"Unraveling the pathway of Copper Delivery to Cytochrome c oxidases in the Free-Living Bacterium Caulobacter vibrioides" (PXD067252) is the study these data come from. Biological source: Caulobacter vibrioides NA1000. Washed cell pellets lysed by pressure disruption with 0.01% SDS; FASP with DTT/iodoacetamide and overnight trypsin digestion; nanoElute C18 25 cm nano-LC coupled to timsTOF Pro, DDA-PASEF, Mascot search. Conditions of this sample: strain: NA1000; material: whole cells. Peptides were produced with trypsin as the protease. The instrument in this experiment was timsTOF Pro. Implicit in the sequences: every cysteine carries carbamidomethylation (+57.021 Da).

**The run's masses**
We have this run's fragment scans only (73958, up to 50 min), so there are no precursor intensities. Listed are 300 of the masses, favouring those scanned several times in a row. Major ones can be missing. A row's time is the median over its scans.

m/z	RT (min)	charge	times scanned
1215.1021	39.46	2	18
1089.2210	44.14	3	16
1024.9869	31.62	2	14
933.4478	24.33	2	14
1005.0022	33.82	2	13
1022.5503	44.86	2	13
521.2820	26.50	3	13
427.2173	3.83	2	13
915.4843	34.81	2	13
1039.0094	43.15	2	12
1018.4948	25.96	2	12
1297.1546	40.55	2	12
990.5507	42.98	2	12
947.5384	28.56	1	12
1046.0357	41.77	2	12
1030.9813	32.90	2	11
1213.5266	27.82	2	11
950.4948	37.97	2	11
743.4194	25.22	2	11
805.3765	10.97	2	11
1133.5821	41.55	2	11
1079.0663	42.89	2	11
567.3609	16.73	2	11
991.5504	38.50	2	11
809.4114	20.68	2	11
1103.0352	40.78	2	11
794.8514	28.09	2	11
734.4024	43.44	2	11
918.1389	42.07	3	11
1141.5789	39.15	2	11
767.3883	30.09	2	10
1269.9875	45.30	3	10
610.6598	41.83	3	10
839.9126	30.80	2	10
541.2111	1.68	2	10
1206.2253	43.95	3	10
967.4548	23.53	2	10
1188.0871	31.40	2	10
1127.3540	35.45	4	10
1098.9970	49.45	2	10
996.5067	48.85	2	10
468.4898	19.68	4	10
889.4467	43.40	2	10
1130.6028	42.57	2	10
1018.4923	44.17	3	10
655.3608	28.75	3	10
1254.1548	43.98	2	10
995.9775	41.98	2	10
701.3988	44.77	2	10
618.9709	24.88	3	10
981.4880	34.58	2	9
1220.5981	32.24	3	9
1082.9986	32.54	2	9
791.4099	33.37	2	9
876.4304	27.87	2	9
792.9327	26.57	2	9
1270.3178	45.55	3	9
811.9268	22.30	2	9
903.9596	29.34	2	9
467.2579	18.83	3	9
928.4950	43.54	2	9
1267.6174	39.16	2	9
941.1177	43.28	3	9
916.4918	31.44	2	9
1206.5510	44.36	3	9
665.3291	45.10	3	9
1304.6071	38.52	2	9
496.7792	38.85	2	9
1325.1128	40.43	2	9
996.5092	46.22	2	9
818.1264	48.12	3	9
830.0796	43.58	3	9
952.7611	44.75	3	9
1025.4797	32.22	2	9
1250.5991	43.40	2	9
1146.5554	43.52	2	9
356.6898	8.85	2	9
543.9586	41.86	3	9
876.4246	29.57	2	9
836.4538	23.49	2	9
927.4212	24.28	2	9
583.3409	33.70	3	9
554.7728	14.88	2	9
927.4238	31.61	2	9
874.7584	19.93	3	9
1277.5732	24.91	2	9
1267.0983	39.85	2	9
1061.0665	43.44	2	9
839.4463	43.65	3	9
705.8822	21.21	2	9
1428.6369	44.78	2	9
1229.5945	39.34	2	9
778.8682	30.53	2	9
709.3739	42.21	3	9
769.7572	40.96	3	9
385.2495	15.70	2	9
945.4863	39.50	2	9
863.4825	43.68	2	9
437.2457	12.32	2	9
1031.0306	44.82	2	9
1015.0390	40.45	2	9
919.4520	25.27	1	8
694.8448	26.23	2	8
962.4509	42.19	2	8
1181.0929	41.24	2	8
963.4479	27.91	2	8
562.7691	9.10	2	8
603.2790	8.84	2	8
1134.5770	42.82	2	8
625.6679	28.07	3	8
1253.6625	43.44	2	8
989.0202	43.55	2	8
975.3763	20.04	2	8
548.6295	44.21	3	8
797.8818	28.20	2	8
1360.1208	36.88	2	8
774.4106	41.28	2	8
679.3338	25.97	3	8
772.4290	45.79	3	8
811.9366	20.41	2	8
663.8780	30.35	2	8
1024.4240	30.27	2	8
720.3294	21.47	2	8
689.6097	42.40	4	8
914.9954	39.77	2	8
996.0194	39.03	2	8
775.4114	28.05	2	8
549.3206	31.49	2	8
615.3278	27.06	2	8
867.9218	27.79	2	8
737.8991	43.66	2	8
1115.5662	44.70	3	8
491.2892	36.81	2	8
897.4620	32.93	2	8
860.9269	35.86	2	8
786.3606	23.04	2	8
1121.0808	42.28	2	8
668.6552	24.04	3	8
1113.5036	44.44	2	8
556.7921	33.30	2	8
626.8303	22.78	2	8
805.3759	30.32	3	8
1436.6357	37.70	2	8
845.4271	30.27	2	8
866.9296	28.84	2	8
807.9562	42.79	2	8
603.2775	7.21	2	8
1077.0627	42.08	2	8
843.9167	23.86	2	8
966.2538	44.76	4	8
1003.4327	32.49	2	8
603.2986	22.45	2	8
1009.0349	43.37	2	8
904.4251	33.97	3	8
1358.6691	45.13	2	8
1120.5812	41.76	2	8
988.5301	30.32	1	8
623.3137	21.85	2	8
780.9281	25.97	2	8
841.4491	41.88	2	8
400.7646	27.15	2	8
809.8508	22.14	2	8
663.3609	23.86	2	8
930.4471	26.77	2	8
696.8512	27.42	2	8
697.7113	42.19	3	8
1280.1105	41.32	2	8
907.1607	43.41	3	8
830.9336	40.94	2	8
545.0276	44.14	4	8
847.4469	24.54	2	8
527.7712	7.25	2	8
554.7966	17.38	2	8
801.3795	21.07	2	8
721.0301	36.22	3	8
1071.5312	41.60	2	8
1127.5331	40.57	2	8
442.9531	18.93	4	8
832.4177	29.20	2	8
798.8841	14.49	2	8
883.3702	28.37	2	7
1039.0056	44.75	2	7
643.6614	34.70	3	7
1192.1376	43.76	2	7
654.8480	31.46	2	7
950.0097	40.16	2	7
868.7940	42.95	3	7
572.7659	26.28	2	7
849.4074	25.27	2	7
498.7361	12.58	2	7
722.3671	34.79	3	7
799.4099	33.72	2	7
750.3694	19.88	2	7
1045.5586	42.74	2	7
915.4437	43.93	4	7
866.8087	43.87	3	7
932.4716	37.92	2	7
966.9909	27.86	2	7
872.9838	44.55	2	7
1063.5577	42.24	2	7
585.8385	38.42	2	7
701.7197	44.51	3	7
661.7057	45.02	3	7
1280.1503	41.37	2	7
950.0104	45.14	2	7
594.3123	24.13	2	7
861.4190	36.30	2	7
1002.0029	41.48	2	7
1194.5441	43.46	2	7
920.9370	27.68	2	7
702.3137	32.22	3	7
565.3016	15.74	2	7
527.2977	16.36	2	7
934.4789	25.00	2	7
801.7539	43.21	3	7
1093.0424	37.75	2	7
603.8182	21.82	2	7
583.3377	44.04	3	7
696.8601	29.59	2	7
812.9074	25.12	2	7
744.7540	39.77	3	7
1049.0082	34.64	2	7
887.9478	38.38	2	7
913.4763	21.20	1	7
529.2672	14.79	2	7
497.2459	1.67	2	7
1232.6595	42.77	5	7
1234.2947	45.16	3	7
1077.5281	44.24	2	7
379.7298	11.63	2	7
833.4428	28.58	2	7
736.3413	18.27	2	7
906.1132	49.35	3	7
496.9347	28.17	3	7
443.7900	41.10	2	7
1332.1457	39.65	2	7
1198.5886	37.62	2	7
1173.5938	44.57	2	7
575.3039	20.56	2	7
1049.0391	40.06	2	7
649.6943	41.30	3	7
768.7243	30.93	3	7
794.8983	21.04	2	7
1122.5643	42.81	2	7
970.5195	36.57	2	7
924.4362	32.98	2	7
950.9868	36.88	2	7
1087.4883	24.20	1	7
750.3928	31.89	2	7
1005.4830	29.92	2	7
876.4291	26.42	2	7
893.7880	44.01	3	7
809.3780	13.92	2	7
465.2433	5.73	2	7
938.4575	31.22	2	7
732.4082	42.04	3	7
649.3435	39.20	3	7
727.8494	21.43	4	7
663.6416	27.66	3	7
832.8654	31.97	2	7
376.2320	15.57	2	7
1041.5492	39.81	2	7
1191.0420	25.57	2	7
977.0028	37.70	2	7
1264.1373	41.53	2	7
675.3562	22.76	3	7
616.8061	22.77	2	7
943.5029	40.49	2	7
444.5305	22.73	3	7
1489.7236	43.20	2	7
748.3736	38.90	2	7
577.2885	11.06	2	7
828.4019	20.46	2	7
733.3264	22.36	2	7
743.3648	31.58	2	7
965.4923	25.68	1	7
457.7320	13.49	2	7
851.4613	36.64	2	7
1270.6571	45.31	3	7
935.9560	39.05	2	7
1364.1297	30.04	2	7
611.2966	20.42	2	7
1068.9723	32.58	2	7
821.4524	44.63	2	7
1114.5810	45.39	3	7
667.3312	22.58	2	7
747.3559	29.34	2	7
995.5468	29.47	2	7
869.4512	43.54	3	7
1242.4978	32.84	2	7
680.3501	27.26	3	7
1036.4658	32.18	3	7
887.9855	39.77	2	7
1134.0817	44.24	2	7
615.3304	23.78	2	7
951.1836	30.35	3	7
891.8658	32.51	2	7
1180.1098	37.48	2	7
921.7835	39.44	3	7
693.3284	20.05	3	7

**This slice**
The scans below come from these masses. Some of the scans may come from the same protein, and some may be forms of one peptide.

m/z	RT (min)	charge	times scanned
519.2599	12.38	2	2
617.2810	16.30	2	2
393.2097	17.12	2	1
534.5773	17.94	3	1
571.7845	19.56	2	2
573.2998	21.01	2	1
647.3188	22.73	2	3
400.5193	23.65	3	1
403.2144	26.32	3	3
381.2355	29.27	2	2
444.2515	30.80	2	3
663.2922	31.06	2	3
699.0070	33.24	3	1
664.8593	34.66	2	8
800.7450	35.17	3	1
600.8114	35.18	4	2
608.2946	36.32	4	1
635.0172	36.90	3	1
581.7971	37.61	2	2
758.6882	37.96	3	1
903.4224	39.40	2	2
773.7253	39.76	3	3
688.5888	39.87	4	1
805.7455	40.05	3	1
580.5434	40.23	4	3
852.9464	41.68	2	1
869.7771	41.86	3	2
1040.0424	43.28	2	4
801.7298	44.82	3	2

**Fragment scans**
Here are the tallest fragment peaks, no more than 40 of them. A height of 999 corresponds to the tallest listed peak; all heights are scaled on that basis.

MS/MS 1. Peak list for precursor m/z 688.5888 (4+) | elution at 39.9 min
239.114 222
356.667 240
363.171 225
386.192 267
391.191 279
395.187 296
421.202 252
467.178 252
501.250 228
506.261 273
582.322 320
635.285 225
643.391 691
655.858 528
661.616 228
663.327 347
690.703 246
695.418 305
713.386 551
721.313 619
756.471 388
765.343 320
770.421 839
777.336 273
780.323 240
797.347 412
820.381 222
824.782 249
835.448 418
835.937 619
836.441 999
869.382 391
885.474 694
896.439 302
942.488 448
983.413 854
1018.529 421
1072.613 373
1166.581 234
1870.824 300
Best hit: DFDKQYADVMIDTHQSTLNLLQR
Conf.: strong
Protein: Outer membrane protein (CCNA_03678, A0A0H3CFM0)
Assignments:
m/z 983.413: b8
m/z 643.391: y5
m/z 721.313: b12^2
m/z 713.386: y12^2
m/z 655.858: y11^2
m/z 942.488: y16^2
m/z 835.448: y14^2
m/z 797.347: b6
m/z 756.471: y6
m/z 1072.613: y9
m/z 780.323: b6-17

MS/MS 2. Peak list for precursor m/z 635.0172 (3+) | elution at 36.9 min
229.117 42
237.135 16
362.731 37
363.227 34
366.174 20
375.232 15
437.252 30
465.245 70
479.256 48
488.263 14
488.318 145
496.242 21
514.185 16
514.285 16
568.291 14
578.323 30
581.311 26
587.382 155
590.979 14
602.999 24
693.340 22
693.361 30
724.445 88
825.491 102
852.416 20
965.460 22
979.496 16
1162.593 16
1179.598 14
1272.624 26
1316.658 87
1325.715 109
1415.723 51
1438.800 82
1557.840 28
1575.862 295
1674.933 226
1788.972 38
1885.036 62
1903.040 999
Best hit: VEVHLDQSGLTHVLTVR
Conf.: very strong
Protein: histidine kinase (narX, A0A0H3CCY4)
Assignments:
m/z 1903.040: p
m/z 1575.862: y14
m/z 1674.933: y15
m/z 587.382: y5
m/z 488.318: y4
m/z 1325.715: y12
m/z 825.491: y7
m/z 724.445: y6
m/z 1316.658: b12
m/z 1438.800: y13
m/z 465.245: b4
m/z 1415.723: b13
m/z 229.117: b2
m/z 362.731: y6^2
m/z 578.323: b5
m/z 693.361: b6
m/z 437.252: a4
m/z 1557.840: y14-18
m/z 965.460: b9
m/z 366.174: internal-EVH
m/z 237.135: internal-VH
m/z 375.232: y3
m/z 1179.598: b11

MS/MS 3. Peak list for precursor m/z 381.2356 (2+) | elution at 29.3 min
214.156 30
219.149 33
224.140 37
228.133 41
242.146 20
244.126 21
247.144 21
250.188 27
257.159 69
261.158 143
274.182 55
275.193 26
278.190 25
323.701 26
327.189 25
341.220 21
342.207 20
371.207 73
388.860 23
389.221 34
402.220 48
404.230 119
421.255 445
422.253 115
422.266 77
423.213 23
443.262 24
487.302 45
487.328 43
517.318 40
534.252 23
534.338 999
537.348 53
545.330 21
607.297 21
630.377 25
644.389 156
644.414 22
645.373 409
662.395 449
Best hit: unknown

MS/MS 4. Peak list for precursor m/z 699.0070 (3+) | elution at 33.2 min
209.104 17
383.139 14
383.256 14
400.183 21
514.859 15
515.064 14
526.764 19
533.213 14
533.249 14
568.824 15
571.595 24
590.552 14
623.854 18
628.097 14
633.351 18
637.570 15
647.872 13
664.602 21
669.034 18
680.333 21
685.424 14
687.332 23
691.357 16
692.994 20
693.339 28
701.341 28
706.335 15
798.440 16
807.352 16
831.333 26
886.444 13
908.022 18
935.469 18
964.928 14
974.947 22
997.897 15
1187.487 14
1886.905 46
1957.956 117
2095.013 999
Best hit: HADGSTFDEVTRLPTTYGK
Conf.: strong
Protein: Methylcrotonyl-CoA carboxylase biotin-containing subunit (CCNA_02250, A0A0H3C9X8)
Assignments:
m/z 2095.013: p
m/z 1957.956: y18
m/z 1886.905: y17
m/z 693.339: p-17^3
m/z 831.333: b8
m/z 974.947: b18^2
m/z 692.994: p-18^3
m/z 623.854: y11-18^2
m/z 209.104: b2
m/z 706.335: b13-18^2
m/z 886.444: y16^2

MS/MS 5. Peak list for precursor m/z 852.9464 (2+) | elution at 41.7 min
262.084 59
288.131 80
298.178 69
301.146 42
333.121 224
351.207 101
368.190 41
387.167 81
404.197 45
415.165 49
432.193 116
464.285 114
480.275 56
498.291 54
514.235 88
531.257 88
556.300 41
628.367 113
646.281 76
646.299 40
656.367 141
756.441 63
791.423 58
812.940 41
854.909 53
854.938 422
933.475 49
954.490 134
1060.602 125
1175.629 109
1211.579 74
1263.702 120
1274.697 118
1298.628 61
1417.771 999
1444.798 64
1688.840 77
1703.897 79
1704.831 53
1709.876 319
Best hit: TWPGPVIYYPSSPLK
Conf.: strong
Protein: Beta-glucosidase (CCNA_01019, A0A0H3C8F1)
Assignments:
m/z 1417.771: y13
m/z 954.490: y8
m/z 1263.702: y11
m/z 464.285: internal-PGPVI
m/z 628.367: y6
m/z 288.131: b2
m/z 298.178: internal-SPL
m/z 791.423: y7

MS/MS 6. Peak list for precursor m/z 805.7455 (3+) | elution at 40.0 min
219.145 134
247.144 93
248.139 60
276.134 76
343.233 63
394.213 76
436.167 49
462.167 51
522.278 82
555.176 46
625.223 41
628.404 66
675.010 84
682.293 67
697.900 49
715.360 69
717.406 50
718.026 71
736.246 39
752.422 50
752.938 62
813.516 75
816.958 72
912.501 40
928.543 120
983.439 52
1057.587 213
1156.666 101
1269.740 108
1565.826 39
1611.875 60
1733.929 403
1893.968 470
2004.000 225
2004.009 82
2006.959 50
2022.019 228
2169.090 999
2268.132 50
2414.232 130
Best hit: FVFQCTEAYLVEDGKITAPVK
Conf.: very strong
Protein: Zn-dependent protease TldD (CCNA_03522, A0A0H3CDI5)
Assignments:
m/z 2169.090: y19
m/z 1893.968: y17
m/z 1733.929: y16
m/z 2022.019: y18
m/z 1057.587: y10
m/z 219.145: a2
m/z 928.543: y9
m/z 1269.740: y12
m/z 1156.666: y11
m/z 247.144: b2
m/z 522.278: b4
m/z 2004.009: y18-18
m/z 276.134: internal-FQ
m/z 394.213: b3
m/z 813.516: y8
m/z 816.958: y15^2
m/z 682.293: b5
m/z 628.404: y6
m/z 343.233: y3
m/z 248.139: internal-FQ-28
m/z 983.439: b8
m/z 462.167: internal-CTEA
m/z 2268.132: y20
m/z 752.422: y14^2
m/z 436.167: internal-FQC

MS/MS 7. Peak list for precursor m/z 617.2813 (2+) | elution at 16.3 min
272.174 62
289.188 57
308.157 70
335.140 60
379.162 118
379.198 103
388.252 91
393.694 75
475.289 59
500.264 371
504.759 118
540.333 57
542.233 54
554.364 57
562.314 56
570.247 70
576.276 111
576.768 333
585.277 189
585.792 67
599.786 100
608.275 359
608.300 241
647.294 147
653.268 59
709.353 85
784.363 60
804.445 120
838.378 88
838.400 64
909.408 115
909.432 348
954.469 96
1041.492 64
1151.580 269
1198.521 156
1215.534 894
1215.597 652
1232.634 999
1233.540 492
Best hit: QSYAHM[Oxidation]PMPR
Conf.: very strong
Protein: Zn-dependent protease TldD (CCNA_03522, A0A0H3CDI5)
Assignments:
m/z 500.264: y4
m/z 608.275: p-18^2
m/z 585.277: p-64^2
m/z 647.294: y5
m/z 379.162: b3
m/z 954.469: y8-64
m/z 838.378: y7-17
m/z 1041.492: y9-64
m/z 272.174: y2
m/z 784.363: y6
Likely also present: QPVAEM[Oxidation]SSVAAK (2+), giving y3 289.188, y5 475.289, y7 709.353, y8 838.400, y9 909.432

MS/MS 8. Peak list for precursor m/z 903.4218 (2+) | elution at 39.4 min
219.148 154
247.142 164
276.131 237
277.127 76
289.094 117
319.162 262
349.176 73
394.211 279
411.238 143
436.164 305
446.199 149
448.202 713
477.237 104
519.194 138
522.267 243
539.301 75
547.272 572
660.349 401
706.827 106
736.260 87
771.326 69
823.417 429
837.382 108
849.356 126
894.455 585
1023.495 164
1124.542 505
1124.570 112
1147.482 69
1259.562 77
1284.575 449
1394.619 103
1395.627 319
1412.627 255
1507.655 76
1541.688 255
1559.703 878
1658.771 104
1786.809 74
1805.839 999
Against scan 6, the neutral mass is about 609.39 Da lighter. The peaks in common include that scan's b2, b3 and b4. Shifted by that mass: scan 6's y9 to 319.162 (y3 here), y10 to 448.202 (y4 here), y11 to 547.272 (y5 here), y12 to 660.349 (y6 here), y16 to 1124.542 (y10 here).
Best hit: FVFQCTEAYLVEDGK
Conf.: very strong
Protein: Zn-dependent protease TldD (CCNA_03522, A0A0H3CDI5)
Assignments:
m/z 1805.839: p
m/z 1559.703: y13
m/z 448.202: y4
m/z 894.455: y8
m/z 547.272: y5
m/z 1124.542: y10
m/z 1284.575: y11
m/z 823.417: y7
m/z 660.349: y6
m/z 1395.627: y12-17
m/z 436.164: internal-FQC
m/z 394.211: b3
m/z 319.162: y3
m/z 1412.627: y12
m/z 1541.688: y13-18
m/z 522.267: b4
m/z 276.131: internal-FQ
m/z 247.142: b2
m/z 1023.495: y9
m/z 219.148: a2
m/z 289.094: internal-QC
m/z 706.827: y12^2
m/z 1658.771: y14
m/z 1394.619: y12-18
m/z 1259.562: b10

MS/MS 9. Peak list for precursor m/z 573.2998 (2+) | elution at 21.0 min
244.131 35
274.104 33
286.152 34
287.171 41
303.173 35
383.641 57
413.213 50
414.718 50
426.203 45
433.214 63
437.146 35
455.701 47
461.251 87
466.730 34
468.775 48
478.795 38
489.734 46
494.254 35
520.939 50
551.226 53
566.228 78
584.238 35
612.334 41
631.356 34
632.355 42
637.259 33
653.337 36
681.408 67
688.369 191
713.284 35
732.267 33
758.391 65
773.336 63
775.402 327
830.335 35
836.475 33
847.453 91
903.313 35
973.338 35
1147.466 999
Best hit: ADLASGAVSQAR
Conf.: strong
Protein: Beta-glucosidase (CCNA_01019, A0A0H3C8F1)
Assignments:
m/z 775.402: y8
m/z 688.369: y7
m/z 461.251: y4
m/z 758.391: y8-17
m/z 414.718: y9-18^2
m/z 631.356: y6

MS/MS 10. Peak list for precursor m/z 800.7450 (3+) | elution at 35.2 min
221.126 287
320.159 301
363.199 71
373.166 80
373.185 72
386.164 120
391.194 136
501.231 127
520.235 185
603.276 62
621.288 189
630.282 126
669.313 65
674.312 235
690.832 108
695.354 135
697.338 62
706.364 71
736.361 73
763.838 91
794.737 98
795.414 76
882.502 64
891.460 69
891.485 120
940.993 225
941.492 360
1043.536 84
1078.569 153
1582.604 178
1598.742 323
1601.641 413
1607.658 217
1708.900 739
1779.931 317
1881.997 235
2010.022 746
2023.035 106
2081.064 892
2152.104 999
Best hit: TFAAETAPTIQEHLNMAEGLKK
Conf.: strong
Protein: Outer membrane protein (CCNA_03678, A0A0H3CFM0)
Assignments:
m/z 2152.104: y20
m/z 2081.064: y19
m/z 2010.022: y18
m/z 1708.900: y15
m/z 941.492: y17^2 13C
m/z 1779.931: y16
m/z 320.159: b3
m/z 221.126: a2
m/z 674.312: b7-18
m/z 940.993: y17^2
m/z 621.288: b6
m/z 520.235: b5
m/z 391.194: b4
m/z 690.832: b13-17^2
m/z 794.737: p-18^3
m/z 373.185: b4-18
m/z 363.199: a4
m/z 603.276: b6-18

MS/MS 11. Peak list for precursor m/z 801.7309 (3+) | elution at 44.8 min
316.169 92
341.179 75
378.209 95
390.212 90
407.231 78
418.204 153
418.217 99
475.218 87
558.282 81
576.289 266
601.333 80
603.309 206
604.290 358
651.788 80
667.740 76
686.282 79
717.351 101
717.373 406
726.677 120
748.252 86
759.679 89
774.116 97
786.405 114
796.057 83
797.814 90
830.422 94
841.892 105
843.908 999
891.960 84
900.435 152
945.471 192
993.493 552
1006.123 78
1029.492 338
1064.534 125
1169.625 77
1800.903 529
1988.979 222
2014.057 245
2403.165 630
Best hit: AGFAAWISPDKWQDQVDEALR
Conf.: strong
Protein: Zn-dependent protease TldD (CCNA_03522, A0A0H3CDI5)
Assignments:
m/z 843.908: y14^2
m/z 2403.165: p
m/z 993.493: y16^2
m/z 1800.903: b16
m/z 717.373: b7
m/z 604.290: b6
m/z 576.289: a6
m/z 603.309: y5
m/z 945.471: y8
m/z 418.204: b5
m/z 900.435: y15^2
m/z 1064.534: y18^2
m/z 786.405: b8-18
m/z 830.422: y7
m/z 390.212: a5
m/z 796.057: p-17^3

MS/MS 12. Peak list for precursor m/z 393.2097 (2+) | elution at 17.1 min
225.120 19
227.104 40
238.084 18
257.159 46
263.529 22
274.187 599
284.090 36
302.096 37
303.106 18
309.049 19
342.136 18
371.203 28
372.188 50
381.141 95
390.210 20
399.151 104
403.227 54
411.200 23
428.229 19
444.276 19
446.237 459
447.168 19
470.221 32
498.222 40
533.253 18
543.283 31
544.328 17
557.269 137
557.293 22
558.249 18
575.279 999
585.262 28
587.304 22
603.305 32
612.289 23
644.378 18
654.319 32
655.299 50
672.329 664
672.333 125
Best hit: LPEGDVR
Conf.: very strong
Protein: Methylcrotonyl-CoA carboxylase biotin-containing subunit (CCNA_02250, A0A0H3C9X8)
Assignments:
m/z 575.279: y5
m/z 274.187: y2
m/z 446.237: y4
m/z 557.269: y5-18
m/z 672.333: y6
m/z 399.151: internal-PEGD
m/z 372.188: y3-17
m/z 655.299: y6-17
m/z 257.159: y2-17
m/z 227.104: internal-PE
m/z 498.222: internal-PEGDV
m/z 302.096: internal-EGD
m/z 284.090: internal-EGD-18
m/z 654.319: y6-18
m/z 371.203: y3-18
m/z 428.229: y4-18
m/z 558.249: y5-17

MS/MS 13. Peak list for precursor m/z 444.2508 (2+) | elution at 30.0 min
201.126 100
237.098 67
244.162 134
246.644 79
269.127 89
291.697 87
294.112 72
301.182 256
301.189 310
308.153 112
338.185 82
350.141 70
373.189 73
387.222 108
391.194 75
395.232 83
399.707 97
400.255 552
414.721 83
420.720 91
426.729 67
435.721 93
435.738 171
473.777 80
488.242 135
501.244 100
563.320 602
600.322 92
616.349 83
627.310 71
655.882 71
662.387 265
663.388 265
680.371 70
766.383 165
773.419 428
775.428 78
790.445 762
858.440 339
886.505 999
Best hit: PQVYVGPK
Conf.: very strong
Protein: Beta-glucosidase (CCNA_01019, A0A0H3C8F1)
Assignments:
m/z 790.445: y7
m/z 563.320: y5
m/z 400.255: y4
m/z 773.419: y7-17
m/z 301.189: y3
m/z 662.387: y6
m/z 435.738: p-17^2
m/z 488.242: b4
m/z 244.162: y2
m/z 391.194: internal-QVY
m/z 627.310: b6-17

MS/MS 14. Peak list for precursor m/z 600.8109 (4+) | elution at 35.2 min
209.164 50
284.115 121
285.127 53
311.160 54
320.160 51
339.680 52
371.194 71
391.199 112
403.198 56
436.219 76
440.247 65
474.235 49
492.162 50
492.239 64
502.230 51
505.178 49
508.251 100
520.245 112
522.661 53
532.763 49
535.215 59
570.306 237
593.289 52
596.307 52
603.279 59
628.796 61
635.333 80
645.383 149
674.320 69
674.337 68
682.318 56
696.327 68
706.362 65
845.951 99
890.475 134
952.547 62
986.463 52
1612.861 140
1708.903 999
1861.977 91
Same neutral mass as scan 10, in a different charge state and at about the same time. Recurring here: scan 10's b3, b4, b5 and y15.
Best hit: TFAAETAPTIQEHLNMAEGLKK
Conf.: strong
Protein: Outer membrane protein (CCNA_03678, A0A0H3CFM0)
Assignments:
m/z 1708.903: y15
m/z 570.306: y15^3
m/z 890.475: y8
m/z 391.199: b4
m/z 520.245: b5
m/z 508.251: internal-IQEH
m/z 845.951: y15-18^2
m/z 635.333: y11^2
m/z 371.194: internal-IQE
m/z 674.320: b7-18
m/z 440.247: internal-PTIQ
m/z 603.279: b6-18
m/z 596.307: p-18^4
m/z 320.160: b3
m/z 502.230: b5-18

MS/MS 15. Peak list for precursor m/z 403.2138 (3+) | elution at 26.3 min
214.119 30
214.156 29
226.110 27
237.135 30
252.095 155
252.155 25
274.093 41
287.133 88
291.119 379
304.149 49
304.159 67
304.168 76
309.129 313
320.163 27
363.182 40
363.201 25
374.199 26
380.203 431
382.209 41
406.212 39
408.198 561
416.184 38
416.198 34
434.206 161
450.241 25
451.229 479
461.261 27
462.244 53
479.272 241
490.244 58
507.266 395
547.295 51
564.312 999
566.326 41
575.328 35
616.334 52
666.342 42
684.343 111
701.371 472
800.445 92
Best hit: HGNVVHLFER
Conf.: very strong
Protein: Methylcrotonyl-CoA carboxylase biotin-containing subunit (CCNA_02250, A0A0H3C9X8)
Assignments:
m/z 564.312: y4
m/z 408.198: b4
m/z 451.229: y3
m/z 701.371: y5
m/z 380.203: a4
m/z 507.266: b5
m/z 291.119: b3-18
m/z 309.129: b3
m/z 479.272: a5
m/z 434.206: y3-17
m/z 684.343: y5-17
m/z 800.445: y6
m/z 287.133: y2-17
m/z 304.159: y2
m/z 490.244: b5-17
m/z 214.119: internal-NV
m/z 237.135: internal-VH
m/z 450.241: internal-NVVH

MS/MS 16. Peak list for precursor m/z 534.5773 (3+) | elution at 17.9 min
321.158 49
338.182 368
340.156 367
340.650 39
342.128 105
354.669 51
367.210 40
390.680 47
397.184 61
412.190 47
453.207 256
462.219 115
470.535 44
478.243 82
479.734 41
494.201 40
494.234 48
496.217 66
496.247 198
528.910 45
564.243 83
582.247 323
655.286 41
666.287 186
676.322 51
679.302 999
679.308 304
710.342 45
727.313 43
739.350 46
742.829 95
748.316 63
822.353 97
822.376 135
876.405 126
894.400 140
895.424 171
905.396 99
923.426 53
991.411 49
Best hit: ADRIWFM[Oxidation]EM[Oxidation]NTR
Conf.: weak
Protein: Methylcrotonyl-CoA carboxylase biotin-containing subunit (CCNA_02250, A0A0H3C9X8), if the peptide is right
Assignments:
m/z 666.287: y5
m/z 528.910: p-17^3

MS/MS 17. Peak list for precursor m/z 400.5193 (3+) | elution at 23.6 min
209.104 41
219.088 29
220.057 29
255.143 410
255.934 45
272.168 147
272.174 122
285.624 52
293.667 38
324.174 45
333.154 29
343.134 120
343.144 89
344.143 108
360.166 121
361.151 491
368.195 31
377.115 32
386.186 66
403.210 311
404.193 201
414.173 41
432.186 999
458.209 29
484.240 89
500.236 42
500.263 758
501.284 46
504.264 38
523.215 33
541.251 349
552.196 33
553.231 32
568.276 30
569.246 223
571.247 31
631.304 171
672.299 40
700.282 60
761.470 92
Best hit: QS[Dehydrated]YAHMPMPR
Conf.: strong
Protein: Zn-dependent protease TldD (CCNA_03522, A0A0H3CDI5)
Assignments:
m/z 432.186: b4
m/z 500.263: y4
m/z 361.151: b3
m/z 255.143: y2-17
m/z 541.251: a5
m/z 403.210: y3
m/z 569.246: b5
m/z 404.193: a4
m/z 631.304: y5
m/z 272.174: y2
m/z 343.144: b3-18
m/z 386.186: y3-17
m/z 700.282: b6
m/z 209.104: internal-AH
m/z 414.173: b4-18
m/z 333.154: a3

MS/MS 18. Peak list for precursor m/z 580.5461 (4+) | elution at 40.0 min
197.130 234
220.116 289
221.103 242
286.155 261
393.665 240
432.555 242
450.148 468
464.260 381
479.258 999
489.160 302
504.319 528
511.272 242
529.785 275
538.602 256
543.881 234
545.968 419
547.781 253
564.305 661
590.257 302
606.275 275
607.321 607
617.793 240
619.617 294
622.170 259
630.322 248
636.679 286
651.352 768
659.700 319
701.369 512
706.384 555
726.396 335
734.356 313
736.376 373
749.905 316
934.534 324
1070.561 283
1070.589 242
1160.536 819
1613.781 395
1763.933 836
Best hit: HIEVQVFGDSHGNVVHLFER
Conf.: strong
Protein: Methylcrotonyl-CoA carboxylase biotin-containing subunit (CCNA_02250, A0A0H3C9X8)
Assignments:
m/z 479.258: b4
m/z 564.305: y4
m/z 607.321: b5
m/z 706.384: b6
m/z 701.369: y5
m/z 1613.781: y14
m/z 1070.561: y9
m/z 286.155: y2-18
m/z 538.602: y14^3

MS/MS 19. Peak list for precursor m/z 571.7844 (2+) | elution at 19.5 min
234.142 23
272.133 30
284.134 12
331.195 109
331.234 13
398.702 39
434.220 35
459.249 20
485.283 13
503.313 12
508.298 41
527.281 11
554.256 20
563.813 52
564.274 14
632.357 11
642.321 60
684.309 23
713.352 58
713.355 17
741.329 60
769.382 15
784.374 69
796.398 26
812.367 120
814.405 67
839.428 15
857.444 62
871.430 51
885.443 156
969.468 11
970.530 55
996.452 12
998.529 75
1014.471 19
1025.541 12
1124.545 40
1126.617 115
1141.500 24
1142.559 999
Best hit: RDPWEGAPSK
Conf.: very strong
Protein: Methylcrotonyl-CoA carboxylase biotin-containing subunit (CCNA_02250, A0A0H3C9X8)
Assignments:
m/z 1142.559: p
m/z 812.367: b7
m/z 331.195: y3
m/z 784.374: a7
m/z 741.329: b6
m/z 871.430: y8
m/z 272.133: b2
m/z 234.142: y2
m/z 684.309: b5
m/z 459.249: y5
m/z 996.452: b9

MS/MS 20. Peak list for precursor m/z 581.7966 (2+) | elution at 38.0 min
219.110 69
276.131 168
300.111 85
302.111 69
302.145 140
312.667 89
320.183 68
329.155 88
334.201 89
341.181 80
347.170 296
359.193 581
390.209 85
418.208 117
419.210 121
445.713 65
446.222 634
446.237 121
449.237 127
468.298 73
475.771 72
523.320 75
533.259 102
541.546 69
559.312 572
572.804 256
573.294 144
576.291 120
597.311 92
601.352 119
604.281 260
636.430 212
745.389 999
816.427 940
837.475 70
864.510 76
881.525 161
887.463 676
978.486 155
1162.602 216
Best hit: AGFAAWISPDK
Conf.: very strong
Protein: Zn-dependent protease TldD (CCNA_03522, A0A0H3CDI5)
Assignments:
m/z 745.389: y6
m/z 816.427: y7
m/z 887.463: y8
m/z 446.222: y4
m/z 359.193: y3
m/z 559.312: y5
m/z 347.170: b4
m/z 604.281: b6
m/z 572.804: p-18^2
m/z 276.131: b3
m/z 573.294: p-17^2
m/z 576.291: a6
m/z 418.208: b5
m/z 329.155: b4-18
m/z 341.181: y3-18

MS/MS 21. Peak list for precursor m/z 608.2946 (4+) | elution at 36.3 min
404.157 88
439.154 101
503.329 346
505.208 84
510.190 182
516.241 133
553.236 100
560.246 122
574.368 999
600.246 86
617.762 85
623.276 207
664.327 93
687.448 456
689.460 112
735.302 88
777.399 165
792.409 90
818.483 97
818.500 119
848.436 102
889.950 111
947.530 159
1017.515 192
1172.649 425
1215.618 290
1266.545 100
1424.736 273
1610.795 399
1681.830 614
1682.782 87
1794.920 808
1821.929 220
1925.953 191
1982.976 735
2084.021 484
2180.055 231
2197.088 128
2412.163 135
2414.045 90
Best hit: MTNTGMLAGEHDPQEMIASLKR
Conf.: very strong
Protein: Zn-dependent protease TldD (CCNA_03522, A0A0H3CDI5)
Assignments:
m/z 574.368: y5
m/z 1794.920: y16
m/z 1982.976: y18
m/z 1681.830: y15
m/z 2084.021: y19
m/z 687.448: y6
m/z 1172.649: y10
m/z 1610.795: y14
m/z 503.329: y4
m/z 1424.736: y12
m/z 2180.055: y20-18
m/z 1925.953: y17
m/z 777.399: y13^2
m/z 947.530: y8
m/z 818.500: y7
m/z 439.154: internal-GEHD
m/z 404.157: internal-NTGM
m/z 505.208: b5

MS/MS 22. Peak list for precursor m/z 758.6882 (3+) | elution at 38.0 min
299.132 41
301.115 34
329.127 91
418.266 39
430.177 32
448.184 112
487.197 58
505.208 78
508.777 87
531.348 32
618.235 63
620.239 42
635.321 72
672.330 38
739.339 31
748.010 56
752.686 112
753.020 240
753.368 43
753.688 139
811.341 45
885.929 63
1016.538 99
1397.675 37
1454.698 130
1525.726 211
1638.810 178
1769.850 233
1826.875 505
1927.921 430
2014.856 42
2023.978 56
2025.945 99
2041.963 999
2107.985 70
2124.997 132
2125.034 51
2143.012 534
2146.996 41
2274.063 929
Compared with scan 21, this peptide measures about 156.11 Da lighter. Recurring here: scan 21's b5. Moved by the same mass: that scan's y5 to 418.266 (y4 here), y6 to 531.348 (y5 here), y10 to 1016.538 (y9 here), y14 to 1454.698 (y13 here), y15 to 1525.726 (y14 here).
Best hit: MTNTGMLAGEHDPQEMIASLK
Conf.: very strong
Protein: Zn-dependent protease TldD (CCNA_03522, A0A0H3CDI5)
Assignments:
m/z 2041.963: y19
m/z 2274.063: p
m/z 2143.012: y20
m/z 1826.875: y17
m/z 1927.921: y18
m/z 753.020: p-17^3
m/z 1769.850: y16
m/z 1525.726: y14
m/z 1638.810: y15
m/z 2124.997: y20-18
m/z 1454.698: y13
m/z 752.686: p-18^3
m/z 448.184: b4
m/z 1016.538: y9
m/z 329.127: b3-18
m/z 508.777: y9^2
m/z 505.208: b5
m/z 618.235: b6-18
m/z 487.197: b5-18
m/z 2023.978: y19-18
m/z 2014.856: b19
m/z 418.266: y4
m/z 1397.675: y12
m/z 430.177: b4-18
m/z 531.348: y5

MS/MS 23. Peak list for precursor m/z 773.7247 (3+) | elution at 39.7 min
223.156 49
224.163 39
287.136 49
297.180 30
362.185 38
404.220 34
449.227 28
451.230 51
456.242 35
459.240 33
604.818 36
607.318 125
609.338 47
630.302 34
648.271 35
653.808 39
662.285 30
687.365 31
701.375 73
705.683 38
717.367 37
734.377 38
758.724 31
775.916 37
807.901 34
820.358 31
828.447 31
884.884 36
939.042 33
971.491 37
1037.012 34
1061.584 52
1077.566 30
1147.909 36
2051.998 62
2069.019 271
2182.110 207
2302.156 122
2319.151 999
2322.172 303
Best hit: HIEVQVFGDSHGNVVHLFER
Conf.: strong
Protein: Methylcrotonyl-CoA carboxylase biotin-containing subunit (CCNA_02250, A0A0H3C9X8)
Assignments:
m/z 2319.151: p
m/z 2069.019: y18
m/z 2182.110: y19
m/z 607.318: b5
m/z 701.375: y5
m/z 2051.998: y18-17
m/z 451.230: y3
m/z 223.156: a2
m/z 287.136: y2-17
m/z 653.808: b12^2
m/z 362.185: b3-18
m/z 456.242: internal-EVQV

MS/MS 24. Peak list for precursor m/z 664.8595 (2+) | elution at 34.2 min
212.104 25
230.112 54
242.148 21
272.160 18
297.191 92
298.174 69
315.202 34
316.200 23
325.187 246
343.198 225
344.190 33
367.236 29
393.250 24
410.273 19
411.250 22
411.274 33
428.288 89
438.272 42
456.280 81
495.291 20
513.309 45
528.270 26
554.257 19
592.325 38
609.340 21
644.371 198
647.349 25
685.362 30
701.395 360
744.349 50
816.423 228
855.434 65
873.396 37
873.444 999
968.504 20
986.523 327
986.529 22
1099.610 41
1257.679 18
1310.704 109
Best hit: GATLIGDGPSALTR
Conf.: strong
Protein: Zn-dependent protease TldD (CCNA_03522, A0A0H3CDI5)
Assignments:
m/z 873.444: y9
m/z 701.395: y7
m/z 325.187: b4-18
m/z 816.423: y8
m/z 343.198: b4
m/z 644.371: y6
m/z 428.288: a5
m/z 456.280: b5
m/z 855.434: y9-18
m/z 230.112: b3
m/z 513.309: b6
m/z 438.272: b5-18
m/z 1099.610: y11
m/z 592.325: y12-17^2
m/z 315.202: a4
m/z 212.104: b3-18
m/z 986.529: y10
m/z 495.291: b6-18
m/z 272.160: internal-SAL

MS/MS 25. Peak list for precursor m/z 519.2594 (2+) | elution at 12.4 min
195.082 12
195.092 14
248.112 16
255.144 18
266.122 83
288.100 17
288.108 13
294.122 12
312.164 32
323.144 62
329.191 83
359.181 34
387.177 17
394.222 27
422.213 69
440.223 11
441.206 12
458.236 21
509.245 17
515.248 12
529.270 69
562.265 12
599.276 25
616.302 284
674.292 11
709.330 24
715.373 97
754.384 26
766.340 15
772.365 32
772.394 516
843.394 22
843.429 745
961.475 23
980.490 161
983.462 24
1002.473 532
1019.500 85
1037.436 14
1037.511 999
Best hit: GHAGVSAEGPR
Conf.: very strong
Protein: Zn-dependent protease TldD (CCNA_03522, A0A0H3CDI5)
Assignments:
m/z 1037.511: p
m/z 843.429: y9
m/z 772.394: y8
m/z 616.302: y6
m/z 980.490: y10
m/z 715.373: y7
m/z 266.122: b3
m/z 329.191: y3
m/z 422.213: b5
m/z 529.270: y5
m/z 323.144: b4
m/z 312.164: y3-17
m/z 394.222: a5
m/z 754.384: y8-18
m/z 599.276: y6-17
m/z 709.330: b8
m/z 458.236: y4
m/z 255.144: y2-17
m/z 509.245: b6
m/z 248.112: b3-18
m/z 766.340: b9
m/z 441.206: y4-17
m/z 562.265: b7-18
m/z 440.223: y4-18

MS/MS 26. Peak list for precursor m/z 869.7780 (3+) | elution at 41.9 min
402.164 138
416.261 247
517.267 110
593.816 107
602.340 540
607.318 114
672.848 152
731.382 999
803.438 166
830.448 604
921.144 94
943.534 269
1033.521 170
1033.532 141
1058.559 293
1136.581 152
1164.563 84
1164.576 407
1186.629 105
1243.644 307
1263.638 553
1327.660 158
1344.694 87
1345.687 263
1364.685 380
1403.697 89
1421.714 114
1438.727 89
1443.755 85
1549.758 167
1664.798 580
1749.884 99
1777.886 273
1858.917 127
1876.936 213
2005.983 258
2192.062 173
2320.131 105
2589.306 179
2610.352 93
Best hit: LQVEHPVTEMVTGQDLVEWQLR
Conf.: very strong
Protein: Methylcrotonyl-CoA carboxylase biotin-containing subunit (CCNA_02250, A0A0H3C9X8)
Assignments:
m/z 731.382: y5
m/z 830.448: y6
m/z 1664.798: b15
m/z 1263.638: b11
m/z 602.340: y4
m/z 1164.576: b10
m/z 1364.685: b12
m/z 1243.644: y10
m/z 1058.559: y8
m/z 1777.886: b16
m/z 943.534: y7
m/z 2005.983: b18
m/z 416.261: y3
m/z 1876.936: b17
m/z 2192.062: b19
m/z 1549.758: b14
m/z 803.438: b7
m/z 1327.660: y11-17
m/z 672.848: y11^2
m/z 1136.581: a10
m/z 1033.532: b9
m/z 402.164: internal-TGQD
m/z 1858.917: b17-18
m/z 607.318: b5
m/z 1421.714: b13
m/z 517.267: b9^2
m/z 593.816: y9^2
m/z 2320.131: b20
m/z 1186.629: y9
m/z 1749.884: a16
m/z 1403.697: b13-18
m/z 1344.694: y11
m/z 1443.755: y12

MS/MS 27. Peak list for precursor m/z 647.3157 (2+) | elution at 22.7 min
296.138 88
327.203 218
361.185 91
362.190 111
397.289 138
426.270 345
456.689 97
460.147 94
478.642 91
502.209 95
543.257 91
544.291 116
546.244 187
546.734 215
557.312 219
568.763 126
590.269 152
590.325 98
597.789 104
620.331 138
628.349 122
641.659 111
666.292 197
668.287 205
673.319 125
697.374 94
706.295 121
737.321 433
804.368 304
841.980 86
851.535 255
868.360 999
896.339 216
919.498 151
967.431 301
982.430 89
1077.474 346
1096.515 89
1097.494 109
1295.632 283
Best hit: VVQVMASM[Oxidation]AGER
Conf.: very strong
Protein: Zn-dependent protease TldD (CCNA_03522, A0A0H3CDI5)
Assignments:
m/z 868.360: y8
m/z 737.321: y7
m/z 1077.474: y10-18
m/z 426.270: b4
m/z 804.368: y8-64
m/z 967.431: y9
m/z 557.312: b5
m/z 327.203: b3
m/z 666.292: y6
m/z 628.349: b6
m/z 597.789: y11^2
m/z 697.374: b7-18
m/z 361.185: y3

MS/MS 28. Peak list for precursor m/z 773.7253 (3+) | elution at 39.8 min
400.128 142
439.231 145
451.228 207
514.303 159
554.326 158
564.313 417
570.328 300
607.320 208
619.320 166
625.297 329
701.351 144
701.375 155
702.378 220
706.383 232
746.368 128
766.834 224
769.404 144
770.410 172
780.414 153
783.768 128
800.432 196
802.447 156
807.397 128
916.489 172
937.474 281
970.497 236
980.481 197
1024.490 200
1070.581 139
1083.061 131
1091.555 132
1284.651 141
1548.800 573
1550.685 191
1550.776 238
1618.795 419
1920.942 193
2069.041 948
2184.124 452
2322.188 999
The same neutral mass as scan 18, in a different charge state and at about the same time. Recurring here: that scan's b5, b6, y4, y5 and y9.
Best hit: HIEVQVFGDSHGNVVHLFER
Conf.: very strong
Protein: Methylcrotonyl-CoA carboxylase biotin-containing subunit (CCNA_02250, A0A0H3C9X8)
Assignments:
m/z 2069.041: y18
m/z 1618.795: b15
m/z 564.313: y4
m/z 625.297: b11^2
m/z 970.497: y17^2
m/z 706.383: b6
m/z 607.320: b5
m/z 451.228: y3
m/z 800.432: y6
m/z 701.375: y5
m/z 1070.581: y9
m/z 1091.555: y19^2
m/z 1083.061: y19-17^2
m/z 807.397: y14^2

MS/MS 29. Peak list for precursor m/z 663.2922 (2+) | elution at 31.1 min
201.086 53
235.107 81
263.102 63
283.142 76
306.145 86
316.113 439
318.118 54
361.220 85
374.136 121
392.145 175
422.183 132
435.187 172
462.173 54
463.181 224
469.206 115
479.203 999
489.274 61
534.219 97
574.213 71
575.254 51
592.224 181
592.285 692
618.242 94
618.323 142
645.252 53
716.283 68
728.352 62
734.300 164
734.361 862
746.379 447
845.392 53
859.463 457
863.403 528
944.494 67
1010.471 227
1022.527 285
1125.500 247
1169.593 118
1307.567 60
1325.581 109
Best hit: AEDFEAALGSCR
Conf.: very strong
Protein: Methylcrotonyl-CoA carboxylase biotin-containing subunit (CCNA_02250, A0A0H3C9X8)
Assignments:
m/z 479.203: y4
m/z 734.361: y7
m/z 592.285: y5
m/z 863.403: y8
m/z 316.113: b3
m/z 1125.500: y10
m/z 1010.471: y9
m/z 463.181: b4
m/z 592.224: b5
m/z 392.145: internal-EDF
m/z 435.187: a4
m/z 734.300: b7
m/z 422.183: y3
m/z 374.136: internal-EDF-18
m/z 1325.581: p
m/z 235.107: internal-DF-28
m/z 574.213: b5-18
m/z 716.283: b7-18
m/z 263.102: internal-DF
m/z 462.173: y4-17
m/z 318.118: y2-17
m/z 645.252: b6-18
m/z 845.392: y8-18
m/z 201.086: b2
m/z 575.254: y5-17

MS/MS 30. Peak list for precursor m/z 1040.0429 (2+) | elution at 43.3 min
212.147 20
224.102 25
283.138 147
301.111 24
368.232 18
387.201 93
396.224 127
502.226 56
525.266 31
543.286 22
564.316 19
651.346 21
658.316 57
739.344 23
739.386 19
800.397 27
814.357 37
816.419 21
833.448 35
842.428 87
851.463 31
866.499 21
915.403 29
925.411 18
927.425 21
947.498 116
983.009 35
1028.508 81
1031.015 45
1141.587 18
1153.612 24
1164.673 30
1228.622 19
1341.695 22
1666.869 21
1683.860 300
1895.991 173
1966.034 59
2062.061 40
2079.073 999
Best hit: NAPIPASSLSILDAAGVDPDR
Conf.: very strong
Protein: Zn-dependent protease TldD (CCNA_03522, A0A0H3CDI5)
Assignments:
m/z 2079.073: p
m/z 1683.860: y17
m/z 283.138: b3
m/z 396.224: b4
m/z 947.498: y19^2
m/z 387.201: y3
m/z 842.428: y17^2
m/z 1028.508: y10
m/z 658.316: y6
m/z 502.226: y4
m/z 833.448: b9-18
m/z 983.009: y20^2
m/z 851.463: b9
m/z 1164.673: b12
m/z 915.403: y9
m/z 800.397: y8
m/z 1341.695: y13
m/z 651.346: b7
m/z 564.316: b6
m/z 1228.622: y12
m/z 368.232: a4
m/z 1141.587: y11

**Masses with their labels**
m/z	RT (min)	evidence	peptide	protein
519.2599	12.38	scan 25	GHAGVSAEGPR	Zn-dependent protease TldD (A0A0H3CDI5)
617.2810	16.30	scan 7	QSYAHM[Oxidation]PMPR	Zn-dependent protease TldD (A0A0H3CDI5)
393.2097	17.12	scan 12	LPEGDVR	Methylcrotonyl-CoA carboxylase biotin-containing subunit (A0A0H3C9X8)
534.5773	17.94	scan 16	ADRIWFM[Oxidation]EM[Oxidation]NTR (uncertain)	Methylcrotonyl-CoA carboxylase biotin-containing subunit (A0A0H3C9X8), if the peptide is right
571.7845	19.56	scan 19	RDPWEGAPSK	Methylcrotonyl-CoA carboxylase biotin-containing subunit (A0A0H3C9X8)
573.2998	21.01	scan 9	ADLASGAVSQAR	Beta-glucosidase (A0A0H3C8F1)
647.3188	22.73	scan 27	VVQVMASM[Oxidation]AGER	Zn-dependent protease TldD (A0A0H3CDI5)
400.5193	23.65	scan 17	QS[Dehydrated]YAHMPMPR	Zn-dependent protease TldD (A0A0H3CDI5)
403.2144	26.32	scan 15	HGNVVHLFER	Methylcrotonyl-CoA carboxylase biotin-containing subunit (A0A0H3C9X8)
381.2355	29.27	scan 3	unknown	-
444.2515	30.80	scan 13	PQVYVGPK	Beta-glucosidase (A0A0H3C8F1)
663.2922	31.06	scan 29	AEDFEAALGSCR	Methylcrotonyl-CoA carboxylase biotin-containing subunit (A0A0H3C9X8)
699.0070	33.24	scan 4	HADGSTFDEVTRLPTTYGK	Methylcrotonyl-CoA carboxylase biotin-containing subunit (A0A0H3C9X8)
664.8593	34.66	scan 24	GATLIGDGPSALTR	Zn-dependent protease TldD (A0A0H3CDI5)
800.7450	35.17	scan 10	TFAAETAPTIQEHLNMAEGLKK	Outer membrane protein (A0A0H3CFM0)
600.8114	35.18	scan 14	TFAAETAPTIQEHLNMAEGLKK	Outer membrane protein (A0A0H3CFM0)
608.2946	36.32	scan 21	MTNTGMLAGEHDPQEMIASLKR	Zn-dependent protease TldD (A0A0H3CDI5)
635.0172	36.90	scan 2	VEVHLDQSGLTHVLTVR	narX
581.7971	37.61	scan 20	AGFAAWISPDK	Zn-dependent protease TldD (A0A0H3CDI5)
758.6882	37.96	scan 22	MTNTGMLAGEHDPQEMIASLK	Zn-dependent protease TldD (A0A0H3CDI5)
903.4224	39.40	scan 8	FVFQCTEAYLVEDGK	Zn-dependent protease TldD (A0A0H3CDI5)
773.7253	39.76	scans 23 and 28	HIEVQVFGDSHGNVVHLFER	Methylcrotonyl-CoA carboxylase biotin-containing subunit (A0A0H3C9X8)
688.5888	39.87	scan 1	DFDKQYADVMIDTHQSTLNLLQR	Outer membrane protein (A0A0H3CFM0)
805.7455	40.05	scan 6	FVFQCTEAYLVEDGKITAPVK	Zn-dependent protease TldD (A0A0H3CDI5)
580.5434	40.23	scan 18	HIEVQVFGDSHGNVVHLFER	Methylcrotonyl-CoA carboxylase biotin-containing subunit (A0A0H3C9X8)
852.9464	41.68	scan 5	TWPGPVIYYPSSPLK	Beta-glucosidase (A0A0H3C8F1)
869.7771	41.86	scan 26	LQVEHPVTEMVTGQDLVEWQLR	Methylcrotonyl-CoA carboxylase biotin-containing subunit (A0A0H3C9X8)
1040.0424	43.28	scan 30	NAPIPASSLSILDAAGVDPDR	Zn-dependent protease TldD (A0A0H3CDI5)
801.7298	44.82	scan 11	AGFAAWISPDKWQDQVDEALR	Zn-dependent protease TldD (A0A0H3CDI5)

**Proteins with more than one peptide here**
- Scans 1, 10 and 14: 2 peptides of Outer membrane protein (CCNA_03678, A0A0H3CFM0). These scans cover residues 140-162 and 174-195 of its 208 residues.
- Scans 4, 12, 15, 18, 19, 23, 26, 28 and 29: 7 peptides of Methylcrotonyl-CoA carboxylase biotin-containing subunit (CCNA_02250, A0A0H3C9X8). These scans cover residues 174-185, 208-227, 298-319, 365-371, 480-489 and 533-551 of its 654 residues. Scan 16 may belong here too.
- Scans 5, 9 and 13: 3 peptides of Beta-glucosidase (CCNA_01019, A0A0H3C8F1). These scans cover residues 327-338, 441-455 and 668-675 of its 758 residues.
- Scans 6, 7, 8, 11, 17, 20, 21, 22, 24, 25, 27 and 30: 11 peptides of Zn-dependent protease TldD (CCNA_03522, A0A0H3CDI5). These scans cover residues 2-22, 103-113, 152-163, 208-228, 349-380 and 399-433 of its 478 residues.